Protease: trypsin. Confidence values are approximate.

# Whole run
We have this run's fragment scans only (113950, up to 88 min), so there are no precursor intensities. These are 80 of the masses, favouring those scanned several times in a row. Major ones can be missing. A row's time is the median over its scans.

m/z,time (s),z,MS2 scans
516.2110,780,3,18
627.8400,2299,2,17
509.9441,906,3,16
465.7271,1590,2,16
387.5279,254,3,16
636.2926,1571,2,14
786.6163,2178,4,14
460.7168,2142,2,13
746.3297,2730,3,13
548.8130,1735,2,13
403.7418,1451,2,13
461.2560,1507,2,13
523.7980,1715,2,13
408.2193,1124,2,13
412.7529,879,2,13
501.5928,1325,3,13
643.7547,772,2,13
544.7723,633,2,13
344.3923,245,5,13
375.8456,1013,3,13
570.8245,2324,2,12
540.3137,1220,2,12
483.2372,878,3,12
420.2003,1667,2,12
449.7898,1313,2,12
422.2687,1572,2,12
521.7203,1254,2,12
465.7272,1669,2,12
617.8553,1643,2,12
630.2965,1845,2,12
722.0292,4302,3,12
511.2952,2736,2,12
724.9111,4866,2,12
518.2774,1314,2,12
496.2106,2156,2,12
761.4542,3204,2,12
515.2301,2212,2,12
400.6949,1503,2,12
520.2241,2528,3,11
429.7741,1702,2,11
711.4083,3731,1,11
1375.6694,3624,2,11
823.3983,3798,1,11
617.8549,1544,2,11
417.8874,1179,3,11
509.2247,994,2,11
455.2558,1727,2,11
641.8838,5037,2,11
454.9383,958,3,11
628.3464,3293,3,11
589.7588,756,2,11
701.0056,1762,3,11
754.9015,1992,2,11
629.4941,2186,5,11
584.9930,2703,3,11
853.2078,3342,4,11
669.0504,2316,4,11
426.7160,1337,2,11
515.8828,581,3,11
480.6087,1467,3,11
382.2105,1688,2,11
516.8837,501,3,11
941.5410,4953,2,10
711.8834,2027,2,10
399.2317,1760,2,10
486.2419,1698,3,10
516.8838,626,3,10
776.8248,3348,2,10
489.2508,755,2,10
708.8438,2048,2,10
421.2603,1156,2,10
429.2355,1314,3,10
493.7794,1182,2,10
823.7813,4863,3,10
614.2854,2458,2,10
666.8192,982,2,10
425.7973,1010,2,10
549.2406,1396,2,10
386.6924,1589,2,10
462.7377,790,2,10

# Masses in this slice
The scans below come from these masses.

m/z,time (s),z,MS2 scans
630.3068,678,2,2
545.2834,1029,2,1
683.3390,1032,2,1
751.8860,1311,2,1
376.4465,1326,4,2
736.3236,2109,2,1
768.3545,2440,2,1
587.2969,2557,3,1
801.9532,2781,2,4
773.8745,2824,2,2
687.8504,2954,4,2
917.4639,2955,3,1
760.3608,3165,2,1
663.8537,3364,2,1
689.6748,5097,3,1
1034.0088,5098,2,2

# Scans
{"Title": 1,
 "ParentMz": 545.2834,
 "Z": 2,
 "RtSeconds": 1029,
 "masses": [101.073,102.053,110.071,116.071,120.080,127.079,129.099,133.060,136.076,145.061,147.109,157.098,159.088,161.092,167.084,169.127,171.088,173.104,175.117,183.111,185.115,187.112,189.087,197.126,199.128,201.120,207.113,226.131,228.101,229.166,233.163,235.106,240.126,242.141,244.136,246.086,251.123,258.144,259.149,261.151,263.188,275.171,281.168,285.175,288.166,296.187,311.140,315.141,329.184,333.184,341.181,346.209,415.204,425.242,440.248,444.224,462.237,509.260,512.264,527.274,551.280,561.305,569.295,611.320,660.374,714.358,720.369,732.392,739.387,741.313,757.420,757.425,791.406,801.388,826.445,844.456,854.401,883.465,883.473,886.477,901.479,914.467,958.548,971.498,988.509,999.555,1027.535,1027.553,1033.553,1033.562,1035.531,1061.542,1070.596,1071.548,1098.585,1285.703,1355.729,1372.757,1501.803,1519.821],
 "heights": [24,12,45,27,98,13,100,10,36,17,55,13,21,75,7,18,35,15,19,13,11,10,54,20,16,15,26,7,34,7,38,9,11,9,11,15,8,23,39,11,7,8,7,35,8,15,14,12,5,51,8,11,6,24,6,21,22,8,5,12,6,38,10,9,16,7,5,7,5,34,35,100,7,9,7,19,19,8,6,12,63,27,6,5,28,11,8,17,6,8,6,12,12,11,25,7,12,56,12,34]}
Sequence: TSGSPVVEWK - 99%
Matched peaks: 757.425 = y6, 161.092 = a2, 901.479 = y8, 189.087 = b2, 561.305 = y4, 228.101 = b3-H2O, 988.509 = y9, 425.242 = int. PVVE, 462.237 = y3, 444.224 = y3-H2O, 844.456 = y7, 660.374 = y5, 611.320 = int. PVVEW, 883.465 = y8-H2O, 341.181 = int. GSPV, 826.445 = y7-H2O
Likely interfering peptide: IFSGNRPTTSILAQK (3+), giving 275.171 = y2, 346.209 = y3, 1061.542 = b10, 1372.757 = y13, 1519.821 = y14

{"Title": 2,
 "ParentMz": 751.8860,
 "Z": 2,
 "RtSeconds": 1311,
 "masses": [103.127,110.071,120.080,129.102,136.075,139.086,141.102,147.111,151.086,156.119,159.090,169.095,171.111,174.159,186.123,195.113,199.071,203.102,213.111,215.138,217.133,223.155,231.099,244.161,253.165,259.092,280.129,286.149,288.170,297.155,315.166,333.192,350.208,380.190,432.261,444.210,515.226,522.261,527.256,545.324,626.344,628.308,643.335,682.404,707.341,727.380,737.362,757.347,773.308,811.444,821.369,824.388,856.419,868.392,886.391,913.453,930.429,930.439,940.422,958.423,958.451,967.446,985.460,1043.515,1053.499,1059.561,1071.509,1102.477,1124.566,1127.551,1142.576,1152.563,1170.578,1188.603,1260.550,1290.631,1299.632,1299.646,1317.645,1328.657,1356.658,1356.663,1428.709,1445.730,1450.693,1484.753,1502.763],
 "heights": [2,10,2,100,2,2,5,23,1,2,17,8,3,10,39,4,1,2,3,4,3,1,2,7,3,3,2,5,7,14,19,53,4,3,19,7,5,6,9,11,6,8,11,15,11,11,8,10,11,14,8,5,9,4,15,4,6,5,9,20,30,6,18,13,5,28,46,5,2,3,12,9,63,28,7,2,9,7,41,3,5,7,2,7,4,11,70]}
Sequence: GKEETFEHIVWK - 99%
Matched peaks: 129.102 = y1-H2O, 1502.763 = prec, 1170.578 = b10, 333.192 = y2, 1071.509 = b9, 1317.645 = y10, 186.123 = b2, 1059.561 = y8, 1188.603 = y9, 147.111 = y1, 958.423 = b8, 315.166 = b3, 432.261 = y3, 159.090 = Imm-W, 682.404 = y5, 297.155 = b3-H2O, 811.444 = y6, 1043.515 = a9, 1142.576 = a10, 110.071 = Imm-H, 1152.563 = b10-H2O, 1299.632 = y10-H2O, 940.422 = b8-H2O, 169.095 = b2-NH3, 821.369 = b7, 444.210 = b4, 1445.730 = y11, 930.429 = a8, 515.226 = int. TFEH, 1356.658 = b11, 1053.499 = b9-H2O, 1328.657 = a11, 380.190 = int. EHI, 259.092 = int. EE, 1428.709 = y11-NH3, 120.080 = Imm-F, 231.099 = int. ET, 203.102 = int. ET-CO

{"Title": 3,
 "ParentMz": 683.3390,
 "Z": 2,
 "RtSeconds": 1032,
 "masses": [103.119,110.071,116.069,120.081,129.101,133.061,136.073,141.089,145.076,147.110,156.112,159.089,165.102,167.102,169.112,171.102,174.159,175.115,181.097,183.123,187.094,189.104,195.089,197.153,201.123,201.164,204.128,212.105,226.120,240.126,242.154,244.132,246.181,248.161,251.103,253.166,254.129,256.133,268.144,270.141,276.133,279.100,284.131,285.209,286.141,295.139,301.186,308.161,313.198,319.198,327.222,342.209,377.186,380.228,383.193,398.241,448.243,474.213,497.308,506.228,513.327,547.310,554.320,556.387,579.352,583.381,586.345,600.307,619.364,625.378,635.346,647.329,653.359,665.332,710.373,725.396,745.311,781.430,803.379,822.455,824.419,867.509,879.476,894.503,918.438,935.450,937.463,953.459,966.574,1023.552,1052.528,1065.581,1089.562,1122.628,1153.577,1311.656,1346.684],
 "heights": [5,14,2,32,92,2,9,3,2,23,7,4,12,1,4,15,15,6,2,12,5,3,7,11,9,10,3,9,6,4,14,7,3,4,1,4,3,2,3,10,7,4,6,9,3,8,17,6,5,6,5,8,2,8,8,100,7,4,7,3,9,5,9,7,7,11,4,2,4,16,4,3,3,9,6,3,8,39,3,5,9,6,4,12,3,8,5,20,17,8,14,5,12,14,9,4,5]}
Sequence: NPTVENYVEATK selected as M+1 - 99%
Matched peaks: 129.101 = y1-H2O, 147.110 = y1, 953.459 = y8, 301.186 = y3-H2O, 1052.528 = y9, 212.105 = b2, 1153.577 = y10, 136.073 = Imm-Y, 824.419 = y7, 935.450 = y8-H2O, 295.139 = b3-H2O, 448.243 = y4, 319.198 = y3, 710.373 = y6, 547.310 = y5, 248.161 = y2

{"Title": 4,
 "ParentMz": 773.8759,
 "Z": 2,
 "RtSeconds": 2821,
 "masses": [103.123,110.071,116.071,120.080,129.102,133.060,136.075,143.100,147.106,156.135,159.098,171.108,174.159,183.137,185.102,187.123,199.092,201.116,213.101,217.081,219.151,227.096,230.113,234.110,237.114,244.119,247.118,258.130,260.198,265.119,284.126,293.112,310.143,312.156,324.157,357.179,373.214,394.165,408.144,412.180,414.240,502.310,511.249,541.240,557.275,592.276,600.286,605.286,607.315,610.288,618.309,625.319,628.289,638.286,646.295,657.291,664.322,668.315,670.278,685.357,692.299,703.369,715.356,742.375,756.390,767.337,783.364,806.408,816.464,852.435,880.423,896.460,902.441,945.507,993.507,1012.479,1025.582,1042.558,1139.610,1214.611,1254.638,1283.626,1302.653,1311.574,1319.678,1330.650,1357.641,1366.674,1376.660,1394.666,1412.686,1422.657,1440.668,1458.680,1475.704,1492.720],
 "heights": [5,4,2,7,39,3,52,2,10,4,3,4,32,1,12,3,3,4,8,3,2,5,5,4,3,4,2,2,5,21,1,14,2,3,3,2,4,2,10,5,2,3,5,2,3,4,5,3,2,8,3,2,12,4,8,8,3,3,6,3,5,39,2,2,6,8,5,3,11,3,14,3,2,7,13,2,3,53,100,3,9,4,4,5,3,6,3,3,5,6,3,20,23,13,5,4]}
Sequence: YEDPPEWQEIIK - 99%
Matched peaks: 1139.610 = y9, 1042.558 = y8, 136.075 = Imm-Y, 129.102 = y1-H2O, 265.119 = a2, 293.112 = b2, 816.464 = y6, 408.144 = b3, 1254.638 = y10, 767.337 = int. PPEWQE, 945.507 = y7, 783.364 = int. PEWQEI, 260.198 = y2, 557.275 = int. WQEI, 324.157 = int. PPE, 310.143 = int. DPP, 541.240 = int. PEWQ

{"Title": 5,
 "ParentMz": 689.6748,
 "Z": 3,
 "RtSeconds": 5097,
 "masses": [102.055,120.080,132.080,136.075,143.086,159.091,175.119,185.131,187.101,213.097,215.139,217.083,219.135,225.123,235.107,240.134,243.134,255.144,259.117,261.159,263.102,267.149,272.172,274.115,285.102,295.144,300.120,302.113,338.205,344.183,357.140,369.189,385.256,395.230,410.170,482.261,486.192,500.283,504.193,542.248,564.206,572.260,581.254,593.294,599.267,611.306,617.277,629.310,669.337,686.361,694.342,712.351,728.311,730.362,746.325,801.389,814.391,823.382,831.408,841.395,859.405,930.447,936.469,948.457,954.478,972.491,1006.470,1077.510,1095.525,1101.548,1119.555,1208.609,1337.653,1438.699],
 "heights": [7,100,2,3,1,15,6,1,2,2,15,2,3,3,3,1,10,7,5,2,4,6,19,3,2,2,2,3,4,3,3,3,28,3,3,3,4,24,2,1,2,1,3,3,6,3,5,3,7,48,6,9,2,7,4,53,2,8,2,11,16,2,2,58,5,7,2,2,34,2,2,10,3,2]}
Sequence: ELLGSETELFFDWDLPR - 99%
Matched peaks: 120.080 = Imm-F, 948.457 = y7, 801.389 = y6, 686.361 = y5, 1095.525 = y8, 385.256 = y3, 500.283 = y4, 272.172 = y2, 859.405 = b8, 159.091 = Imm-W, 215.139 = a2, 841.395 = b8-H2O, 243.134 = b2, 1208.609 = y9, 712.351 = b7-H2O, 255.144 = y2-NH3, 730.362 = b7, 972.491 = b9, 102.055 = a1, 267.149 = int. FF-CO, 175.119 = y1, 954.478 = b9-H2O, 338.205 = b3-H2O, 263.102 = int. FD, 395.230 = b4-H2O, 302.113 = int. DW, 225.123 = b2-H2O, 235.107 = int. FD-CO, 344.183 = int. TEL, 410.170 = int. FFD, 482.261 = b5-H2O, 629.310 = b6, 611.306 = b6-H2O, 1337.653 = y10, 564.206 = int. FDWD, 930.447 = y7-H2O, 831.408 = a8, 261.159 = int. LF, 1119.555 = b10, 295.144 = int. FF, 217.083 = int. SE, 1438.699 = y11, 1101.548 = b10-H2O, 1077.510 = y8-H2O

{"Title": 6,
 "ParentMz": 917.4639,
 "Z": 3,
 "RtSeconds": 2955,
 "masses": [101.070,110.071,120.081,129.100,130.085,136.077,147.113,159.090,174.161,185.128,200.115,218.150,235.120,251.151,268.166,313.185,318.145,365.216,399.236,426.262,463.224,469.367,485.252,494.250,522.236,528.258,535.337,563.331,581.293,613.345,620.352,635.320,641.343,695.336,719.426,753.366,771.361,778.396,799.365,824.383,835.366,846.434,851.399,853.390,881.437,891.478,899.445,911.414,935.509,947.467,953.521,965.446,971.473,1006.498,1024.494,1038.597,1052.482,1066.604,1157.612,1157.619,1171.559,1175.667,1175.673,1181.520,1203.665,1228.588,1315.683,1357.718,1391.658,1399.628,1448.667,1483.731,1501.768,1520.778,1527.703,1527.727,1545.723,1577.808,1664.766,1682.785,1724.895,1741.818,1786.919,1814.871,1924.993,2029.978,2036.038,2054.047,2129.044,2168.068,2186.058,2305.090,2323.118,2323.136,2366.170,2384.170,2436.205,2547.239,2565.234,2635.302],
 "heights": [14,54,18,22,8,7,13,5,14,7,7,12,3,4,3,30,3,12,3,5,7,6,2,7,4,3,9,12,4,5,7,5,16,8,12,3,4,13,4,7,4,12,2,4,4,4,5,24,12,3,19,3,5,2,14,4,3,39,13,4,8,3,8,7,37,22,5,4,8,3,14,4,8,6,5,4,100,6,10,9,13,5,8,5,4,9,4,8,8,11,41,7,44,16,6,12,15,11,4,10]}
Sequence: IAQLHGVSFIHPGYGFLSENSEFAK selected as M+2 - 99%
Matched peaks: 1545.723 = y14, 110.071 = Imm-H, 2323.118 = y21, 2186.058 = y20, 1066.604 = b10, 1203.665 = b11, 313.185 = b3, 911.414 = y8, 1228.588 = y11, 953.521 = b9, 120.081 = Imm-F, 2436.205 = y22, 101.070 = Imm-Q, 1024.494 = y9, 1448.667 = y13, 147.113 = y1, 1724.895 = b16, 2384.170 = b22, 218.150 = y2, 365.216 = y3, 563.331 = b5, 719.426 = b7, 935.509 = b9-H2O, 2168.068 = b20, 2547.239 = y23-NH3, 1664.766 = y15-H2O, 2635.302 = y24, 1682.785 = y15, 535.337 = a5, 2029.978 = y18, 695.336 = y6, 1391.658 = y12, 130.085 = y1-NH3, 2129.044 = y19, 1171.559 = y10, 2054.047 = b19, 2305.090 = y21-H2O, 824.383 = y7, 136.077 = Imm-Y, 620.352 = b6, 185.128 = b2, 1577.808 = b15, 2366.170 = b22-H2O, 635.320 = int. PGYGFL, 1527.703 = y14-H2O, 581.293 = y5, 1924.993 = b18, 522.236 = int. PGYGF, 251.151 = int. LH, 2036.038 = b19-H2O, 318.145 = int. PGY, 1175.667 = a11, 235.120 = int. HP, 1006.498 = y9-H2O, 485.252 = int. SFIH

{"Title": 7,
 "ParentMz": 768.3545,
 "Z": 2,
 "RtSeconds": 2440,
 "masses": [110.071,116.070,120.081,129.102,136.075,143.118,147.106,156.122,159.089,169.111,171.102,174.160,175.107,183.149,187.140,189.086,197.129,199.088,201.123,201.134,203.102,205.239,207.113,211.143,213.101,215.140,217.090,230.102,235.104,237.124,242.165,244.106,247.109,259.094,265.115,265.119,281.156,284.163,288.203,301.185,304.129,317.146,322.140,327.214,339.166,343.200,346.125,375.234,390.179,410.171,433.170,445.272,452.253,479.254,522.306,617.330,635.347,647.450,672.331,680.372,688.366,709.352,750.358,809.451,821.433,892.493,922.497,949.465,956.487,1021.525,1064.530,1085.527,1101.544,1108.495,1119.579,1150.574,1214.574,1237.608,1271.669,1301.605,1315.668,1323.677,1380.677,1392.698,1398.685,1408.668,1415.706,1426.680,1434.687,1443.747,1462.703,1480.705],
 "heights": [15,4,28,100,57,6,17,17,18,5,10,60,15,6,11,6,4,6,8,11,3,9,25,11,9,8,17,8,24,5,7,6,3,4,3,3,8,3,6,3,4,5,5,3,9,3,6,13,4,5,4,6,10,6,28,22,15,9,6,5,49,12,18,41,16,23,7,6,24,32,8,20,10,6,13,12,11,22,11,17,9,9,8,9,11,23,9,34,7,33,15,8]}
Sequence: YASEEM[+15.9949]SSIFSLR - 90%; alternatively YASEEM[+15.9949]SSLFSLR - 5%
Matched peaks for the leading candidate: 136.075 = Imm-Y, 809.451 = y7, 1021.525 = y9-CH4SO, 120.081 = Imm-F, 522.306 = y4, 207.113 = a2, 956.487 = y8, 892.493 = y8-CH4SO, 1237.608 = y11-CH4SO, 1085.527 = y9, 1301.605 = y11, 375.234 = y3, 1150.574 = y10-CH4SO, 1214.574 = y10, 346.125 = int. SEE, 288.203 = y2, 322.140 = b3, 433.170 = b4-H2O, 304.129 = b3-H2O

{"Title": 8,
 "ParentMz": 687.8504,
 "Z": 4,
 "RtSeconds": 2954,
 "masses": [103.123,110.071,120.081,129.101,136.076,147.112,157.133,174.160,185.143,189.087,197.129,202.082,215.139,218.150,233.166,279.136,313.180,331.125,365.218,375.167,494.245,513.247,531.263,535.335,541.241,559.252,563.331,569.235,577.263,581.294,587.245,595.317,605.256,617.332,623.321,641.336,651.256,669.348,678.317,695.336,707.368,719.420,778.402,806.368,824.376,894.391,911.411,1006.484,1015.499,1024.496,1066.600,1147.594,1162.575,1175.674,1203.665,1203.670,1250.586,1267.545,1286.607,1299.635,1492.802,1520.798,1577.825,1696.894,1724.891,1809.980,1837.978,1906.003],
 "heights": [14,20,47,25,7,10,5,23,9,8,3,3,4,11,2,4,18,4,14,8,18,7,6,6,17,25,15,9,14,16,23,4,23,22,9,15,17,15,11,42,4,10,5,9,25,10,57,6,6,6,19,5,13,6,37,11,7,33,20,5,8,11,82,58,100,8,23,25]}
Sequence: IAQLHGVSFIHPGYGFLSENSEFAK - 99%
Matched peaks: 1724.891 = b16, 1577.825 = b15, 1696.894 = a16, 911.411 = y8, 120.081 = Imm-F, 695.336 = y6, 1203.665 = b11, 824.376 = y7, 129.101 = y1-H2O, 1837.978 = b17, 110.071 = Imm-H, 1066.600 = b10, 581.294 = y5, 563.331 = b5, 365.218 = y3, 1520.798 = b14, 218.150 = y2, 147.112 = y1, 719.420 = b7, 894.391 = y8-NH3, 806.368 = y7-H2O, 1809.980 = a17, 375.167 = int. PGYG, 1492.802 = a14, 136.076 = Imm-Y, 535.335 = a5, 1006.484 = y9-H2O, 1024.496 = y9, 1175.674 = a11, 157.133 = a2, 331.125 = int. SEN, 202.082 = int. NS

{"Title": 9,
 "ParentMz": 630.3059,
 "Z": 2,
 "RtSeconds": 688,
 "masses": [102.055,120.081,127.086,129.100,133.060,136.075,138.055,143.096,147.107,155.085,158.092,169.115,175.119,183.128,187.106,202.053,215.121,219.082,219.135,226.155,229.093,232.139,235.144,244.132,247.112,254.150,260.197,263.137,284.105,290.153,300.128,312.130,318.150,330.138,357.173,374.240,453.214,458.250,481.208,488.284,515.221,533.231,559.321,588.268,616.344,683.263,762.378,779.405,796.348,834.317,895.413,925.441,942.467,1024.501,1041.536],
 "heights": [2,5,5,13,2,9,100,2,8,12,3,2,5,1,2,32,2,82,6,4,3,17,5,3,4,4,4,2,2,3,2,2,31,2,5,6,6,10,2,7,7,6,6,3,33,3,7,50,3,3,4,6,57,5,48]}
Sequence: AM[+15.9949]VYYGANNLK - 99%
Matched peaks: 219.082 = b2, 942.467 = y8, 779.405 = y7, 1041.536 = y9, 616.344 = y6, 318.150 = b3, 136.075 = Imm-Y, 488.284 = y4, 762.378 = y7-NH3, 374.240 = y3, 453.214 = a4, 559.321 = y5, 925.441 = y8-NH3, 1024.501 = y9-NH3, 235.144 = int. VY-CO, 254.150 = b3-CH4SO, 260.197 = y2, 247.112 = int. M[+15.9949]V, 229.093 = int. NN, 290.153 = a3, 300.128 = int. ANN, 481.208 = b4, 263.137 = int. VY

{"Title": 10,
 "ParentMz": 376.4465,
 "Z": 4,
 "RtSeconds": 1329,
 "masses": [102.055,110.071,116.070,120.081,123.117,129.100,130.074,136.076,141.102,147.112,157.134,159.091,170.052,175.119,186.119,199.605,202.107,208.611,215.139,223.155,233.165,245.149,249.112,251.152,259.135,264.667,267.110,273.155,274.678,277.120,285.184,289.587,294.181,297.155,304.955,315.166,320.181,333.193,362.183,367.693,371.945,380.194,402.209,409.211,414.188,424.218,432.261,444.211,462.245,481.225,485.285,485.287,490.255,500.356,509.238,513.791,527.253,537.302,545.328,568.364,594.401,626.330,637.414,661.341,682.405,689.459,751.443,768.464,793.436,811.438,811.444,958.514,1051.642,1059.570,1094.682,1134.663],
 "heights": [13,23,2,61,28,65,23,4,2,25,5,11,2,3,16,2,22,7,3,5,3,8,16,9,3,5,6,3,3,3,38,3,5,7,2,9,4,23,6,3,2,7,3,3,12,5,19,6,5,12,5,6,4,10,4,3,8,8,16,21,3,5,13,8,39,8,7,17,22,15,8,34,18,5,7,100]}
Same neutral mass as scan 2, in a different charge state and at about the same time. The peaks in common include that scan's b3, b4, y1, y2, y3, y5, y6 and y8.
Sequence: GKEETFEHIVWK - 99%
Matched peaks: 120.081 = Imm-F, 682.405 = y5, 958.514 = y7, 147.112 = y1, 110.071 = Imm-H, 333.193 = y2, 793.436 = y6-H2O, 432.261 = y3, 102.055 = Imm-E, 159.091 = Imm-W, 315.166 = b3, 811.444 = y6, 527.253 = b5-H2O, 380.194 = int. EHI, 297.155 = b3-H2O, 444.211 = b4, 362.183 = int. EHI-H2O, 1059.570 = y8, 264.667 = y4-NH3++, 320.181 = y7+++, 371.945 = prec-H2O++++

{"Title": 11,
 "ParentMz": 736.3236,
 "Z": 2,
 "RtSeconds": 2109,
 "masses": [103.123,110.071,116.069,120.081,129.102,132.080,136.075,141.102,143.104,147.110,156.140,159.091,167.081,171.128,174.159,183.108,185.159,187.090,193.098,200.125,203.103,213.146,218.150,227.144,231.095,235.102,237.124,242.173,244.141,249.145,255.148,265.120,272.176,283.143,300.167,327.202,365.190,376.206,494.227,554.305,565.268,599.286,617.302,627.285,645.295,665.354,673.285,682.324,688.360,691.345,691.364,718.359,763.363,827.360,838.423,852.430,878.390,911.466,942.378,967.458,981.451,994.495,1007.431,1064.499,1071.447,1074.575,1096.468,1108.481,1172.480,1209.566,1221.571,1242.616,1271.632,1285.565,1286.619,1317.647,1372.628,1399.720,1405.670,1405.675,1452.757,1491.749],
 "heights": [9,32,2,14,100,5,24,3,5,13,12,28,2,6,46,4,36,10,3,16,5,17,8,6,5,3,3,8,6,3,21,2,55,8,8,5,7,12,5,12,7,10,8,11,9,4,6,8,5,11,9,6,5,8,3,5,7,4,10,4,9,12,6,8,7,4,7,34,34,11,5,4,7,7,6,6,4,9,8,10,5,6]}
Sequence: WITEDDFAEM[+15.9949]AK - 99%
Matched peaks: 129.102 = y1-H2O, 272.176 = a2, 1108.481 = y10-CH4SO, 1172.480 = y10, 159.091 = Imm-W, 120.081 = Imm-F, 627.285 = b5-H2O, 942.378 = y8, 645.295 = b5, 827.360 = y7, 218.150 = y2, 300.167 = b2, 565.268 = y5, 365.190 = y3, 1285.565 = y11, 1071.447 = y9, 878.390 = y8-CH4SO, 1007.431 = y9-CH4SO, 1221.571 = y11-CH4SO, 494.227 = y4, 763.363 = y7-CH4SO

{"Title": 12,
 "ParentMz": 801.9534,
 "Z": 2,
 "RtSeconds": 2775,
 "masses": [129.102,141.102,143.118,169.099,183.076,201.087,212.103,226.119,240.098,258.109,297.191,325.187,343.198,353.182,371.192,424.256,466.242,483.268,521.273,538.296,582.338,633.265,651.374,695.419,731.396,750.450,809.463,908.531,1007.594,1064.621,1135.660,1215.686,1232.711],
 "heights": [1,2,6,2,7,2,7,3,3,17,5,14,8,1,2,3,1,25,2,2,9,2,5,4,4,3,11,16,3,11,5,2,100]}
Sequence: EAGIPAGVVNIVPGPGR - 99%
Matched peaks: 1232.711 = y13, 483.268 = y5, 258.109 = b3, 908.531 = y9, 325.187 = int. PAGV, 809.463 = y8, 1064.621 = y11, 582.338 = y6, 343.198 = a4, 212.103 = int. GPG, 183.076 = b2-H2O, 1135.660 = y12, 695.419 = y7, 226.119 = int. PAG, 424.256 = int. NIVP, 240.098 = b3-H2O, 1007.594 = y10, 538.296 = int. PAGVVN, 169.099 = int. PA, 371.192 = b4, 521.273 = b6-H2O, 201.087 = b2, 1215.686 = y13-NH3, 141.102 = int. PA-CO, 353.182 = b4-H2O, 466.242 = y5-NH3

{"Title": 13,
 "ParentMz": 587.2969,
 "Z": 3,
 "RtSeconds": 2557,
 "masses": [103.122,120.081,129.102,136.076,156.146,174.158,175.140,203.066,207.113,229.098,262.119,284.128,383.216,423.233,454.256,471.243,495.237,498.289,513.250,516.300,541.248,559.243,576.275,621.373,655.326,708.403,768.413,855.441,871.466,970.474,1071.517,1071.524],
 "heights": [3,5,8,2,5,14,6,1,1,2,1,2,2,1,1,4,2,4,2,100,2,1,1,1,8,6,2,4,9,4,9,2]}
Sequence: LSFNNITDSISNAAHR - 99%
Matched peaks: 1071.517 = y10, 655.326 = y6, 120.081 = Imm-F, 855.441 = y8, 970.474 = y9, 768.413 = y7, 383.216 = y3, 454.256 = y4, 576.275 = b5, 559.243 = b5-NH3

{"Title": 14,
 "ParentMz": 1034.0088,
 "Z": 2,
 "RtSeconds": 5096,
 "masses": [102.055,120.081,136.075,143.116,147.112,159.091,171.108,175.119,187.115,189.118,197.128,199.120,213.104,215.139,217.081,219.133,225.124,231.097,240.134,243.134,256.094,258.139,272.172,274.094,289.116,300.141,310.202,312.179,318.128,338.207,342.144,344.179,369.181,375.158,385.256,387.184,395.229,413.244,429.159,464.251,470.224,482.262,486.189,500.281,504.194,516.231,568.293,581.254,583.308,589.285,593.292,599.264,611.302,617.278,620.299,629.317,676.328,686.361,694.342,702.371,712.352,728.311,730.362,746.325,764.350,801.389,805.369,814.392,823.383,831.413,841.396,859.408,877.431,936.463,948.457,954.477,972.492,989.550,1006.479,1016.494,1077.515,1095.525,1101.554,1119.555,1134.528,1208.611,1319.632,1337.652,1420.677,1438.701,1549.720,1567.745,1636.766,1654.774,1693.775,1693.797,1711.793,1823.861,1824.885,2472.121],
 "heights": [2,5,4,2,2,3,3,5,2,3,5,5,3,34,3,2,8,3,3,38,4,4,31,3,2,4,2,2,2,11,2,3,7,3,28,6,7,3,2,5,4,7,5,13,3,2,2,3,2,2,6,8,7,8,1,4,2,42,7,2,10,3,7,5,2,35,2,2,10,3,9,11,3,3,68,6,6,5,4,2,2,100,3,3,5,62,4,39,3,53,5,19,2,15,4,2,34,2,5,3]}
The same neutral mass as scan 5, in a different charge state and at about the same time. Shared peaks include scan 5's y3, y5, y6, y7, y8, y9, y10 and y11.
Sequence: ELLGSETELFFDWDLPR - 99%
Matched peaks: 1095.525 = y8, 948.457 = y7, 1208.611 = y9, 1438.701 = y11, 686.361 = y5, 1337.652 = y10, 243.134 = b2, 801.389 = y6, 215.139 = a2, 1711.793 = y14, 272.172 = y2, 385.256 = y3, 1567.745 = b13, 1654.774 = y13, 338.207 = b3-H2O, 859.408 = b8, 712.352 = b7-H2O, 841.396 = b8-H2O, 225.124 = b2-H2O, 730.362 = b7, 395.229 = b4-H2O, 611.302 = b6-H2O, 482.262 = b5-H2O, 954.477 = b9-H2O, 972.492 = b9, 175.119 = y1, 120.081 = Imm-F, 1549.720 = b13-H2O, 1824.885 = y15, 1319.632 = y10-H2O, 1693.775 = y14-H2O, 629.317 = b6, 1119.555 = b10, 413.244 = b4, 231.097 = int. ET, 1420.677 = y11-H2O, 831.413 = a8, 1101.554 = b10-H2O, 344.179 = int. TEL, 217.081 = int. SE, 159.091 = Imm-W, 102.055 = a1, 1636.766 = y13-H2O, 702.371 = a7, 1077.515 = y8-H2O, 318.128 = int. SET

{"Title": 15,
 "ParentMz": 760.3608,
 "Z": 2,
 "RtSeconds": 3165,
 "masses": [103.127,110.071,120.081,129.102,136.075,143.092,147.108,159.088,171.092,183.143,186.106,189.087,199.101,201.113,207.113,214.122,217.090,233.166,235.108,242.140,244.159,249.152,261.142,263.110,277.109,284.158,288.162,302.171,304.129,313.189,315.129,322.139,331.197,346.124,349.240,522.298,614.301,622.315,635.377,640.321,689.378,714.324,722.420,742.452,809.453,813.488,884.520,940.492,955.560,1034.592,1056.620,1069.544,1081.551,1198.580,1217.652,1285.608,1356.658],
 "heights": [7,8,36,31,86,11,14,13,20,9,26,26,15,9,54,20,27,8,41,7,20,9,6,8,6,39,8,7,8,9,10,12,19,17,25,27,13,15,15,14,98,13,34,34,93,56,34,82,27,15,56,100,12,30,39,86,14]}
Compared with scan 7, this peptide measures about 15.99 Da lighter. Recurring here: scan 7's b3, y4 and y7. Moved by the same mass: that scan's y8 to 940.492, y9 to 1069.544, y10 to 1198.580, y11 to 1285.608.
Sequence: YASEEMSSIFSLR - 90%; alternatively YASEEMSSLFSLR - 5%
Matched peaks for the leading candidate: 1069.544 = y9, 809.453 = y7, 136.075 = Imm-Y, 1285.608 = y11, 940.492 = y8, 207.113 = a2, 235.108 = b2, 120.081 = Imm-F, 722.420 = y6, 1198.580 = y10, 522.298 = y4, 346.124 = int. SEE, 1356.658 = y12, 322.139 = b3, 304.129 = b3-H2O

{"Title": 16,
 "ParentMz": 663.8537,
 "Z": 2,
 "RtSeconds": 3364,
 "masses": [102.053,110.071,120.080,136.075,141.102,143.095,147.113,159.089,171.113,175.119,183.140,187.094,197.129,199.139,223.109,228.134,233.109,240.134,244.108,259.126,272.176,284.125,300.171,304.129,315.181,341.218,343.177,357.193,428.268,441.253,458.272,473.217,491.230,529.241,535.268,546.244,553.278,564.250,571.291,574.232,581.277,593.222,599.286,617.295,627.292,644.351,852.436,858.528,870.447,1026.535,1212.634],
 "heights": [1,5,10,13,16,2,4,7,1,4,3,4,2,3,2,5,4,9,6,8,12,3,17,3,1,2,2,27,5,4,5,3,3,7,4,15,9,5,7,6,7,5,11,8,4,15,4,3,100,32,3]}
Sequence: IWGVPEWPVSR selected as M+1 - 99%
Matched peaks: 870.447 = y7, 1026.535 = y9, 357.193 = b3, 300.171 = b2, 644.351 = y5, 272.176 = a2, 159.089 = Imm-W, 244.108 = int. WG, 458.272 = y4, 175.119 = y1, 852.436 = y7-H2O, 343.177 = int. WGV, 197.129 = int. VP

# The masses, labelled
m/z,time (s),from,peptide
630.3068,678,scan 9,AM[+15.9949]VYYGANNLK
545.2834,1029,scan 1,TSGSPVVEWK
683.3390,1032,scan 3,NPTVENYVEATK selected as M+1
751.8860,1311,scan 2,GKEETFEHIVWK
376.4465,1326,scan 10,GKEETFEHIVWK
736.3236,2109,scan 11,WITEDDFAEM[+15.9949]AK
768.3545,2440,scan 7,YASEEM[+15.9949]SSIFSLR
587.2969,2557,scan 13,LSFNNITDSISNAAHR
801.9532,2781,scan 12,EAGIPAGVVNIVPGPGR
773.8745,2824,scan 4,YEDPPEWQEIIK
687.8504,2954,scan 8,IAQLHGVSFIHPGYGFLSENSEFAK
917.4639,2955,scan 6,IAQLHGVSFIHPGYGFLSENSEFAK selected as M+2
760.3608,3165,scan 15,YASEEMSSIFSLR
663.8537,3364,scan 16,IWGVPEWPVSR selected as M+1
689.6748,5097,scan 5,ELLGSETELFFDWDLPR
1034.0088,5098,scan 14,ELLGSETELFFDWDLPR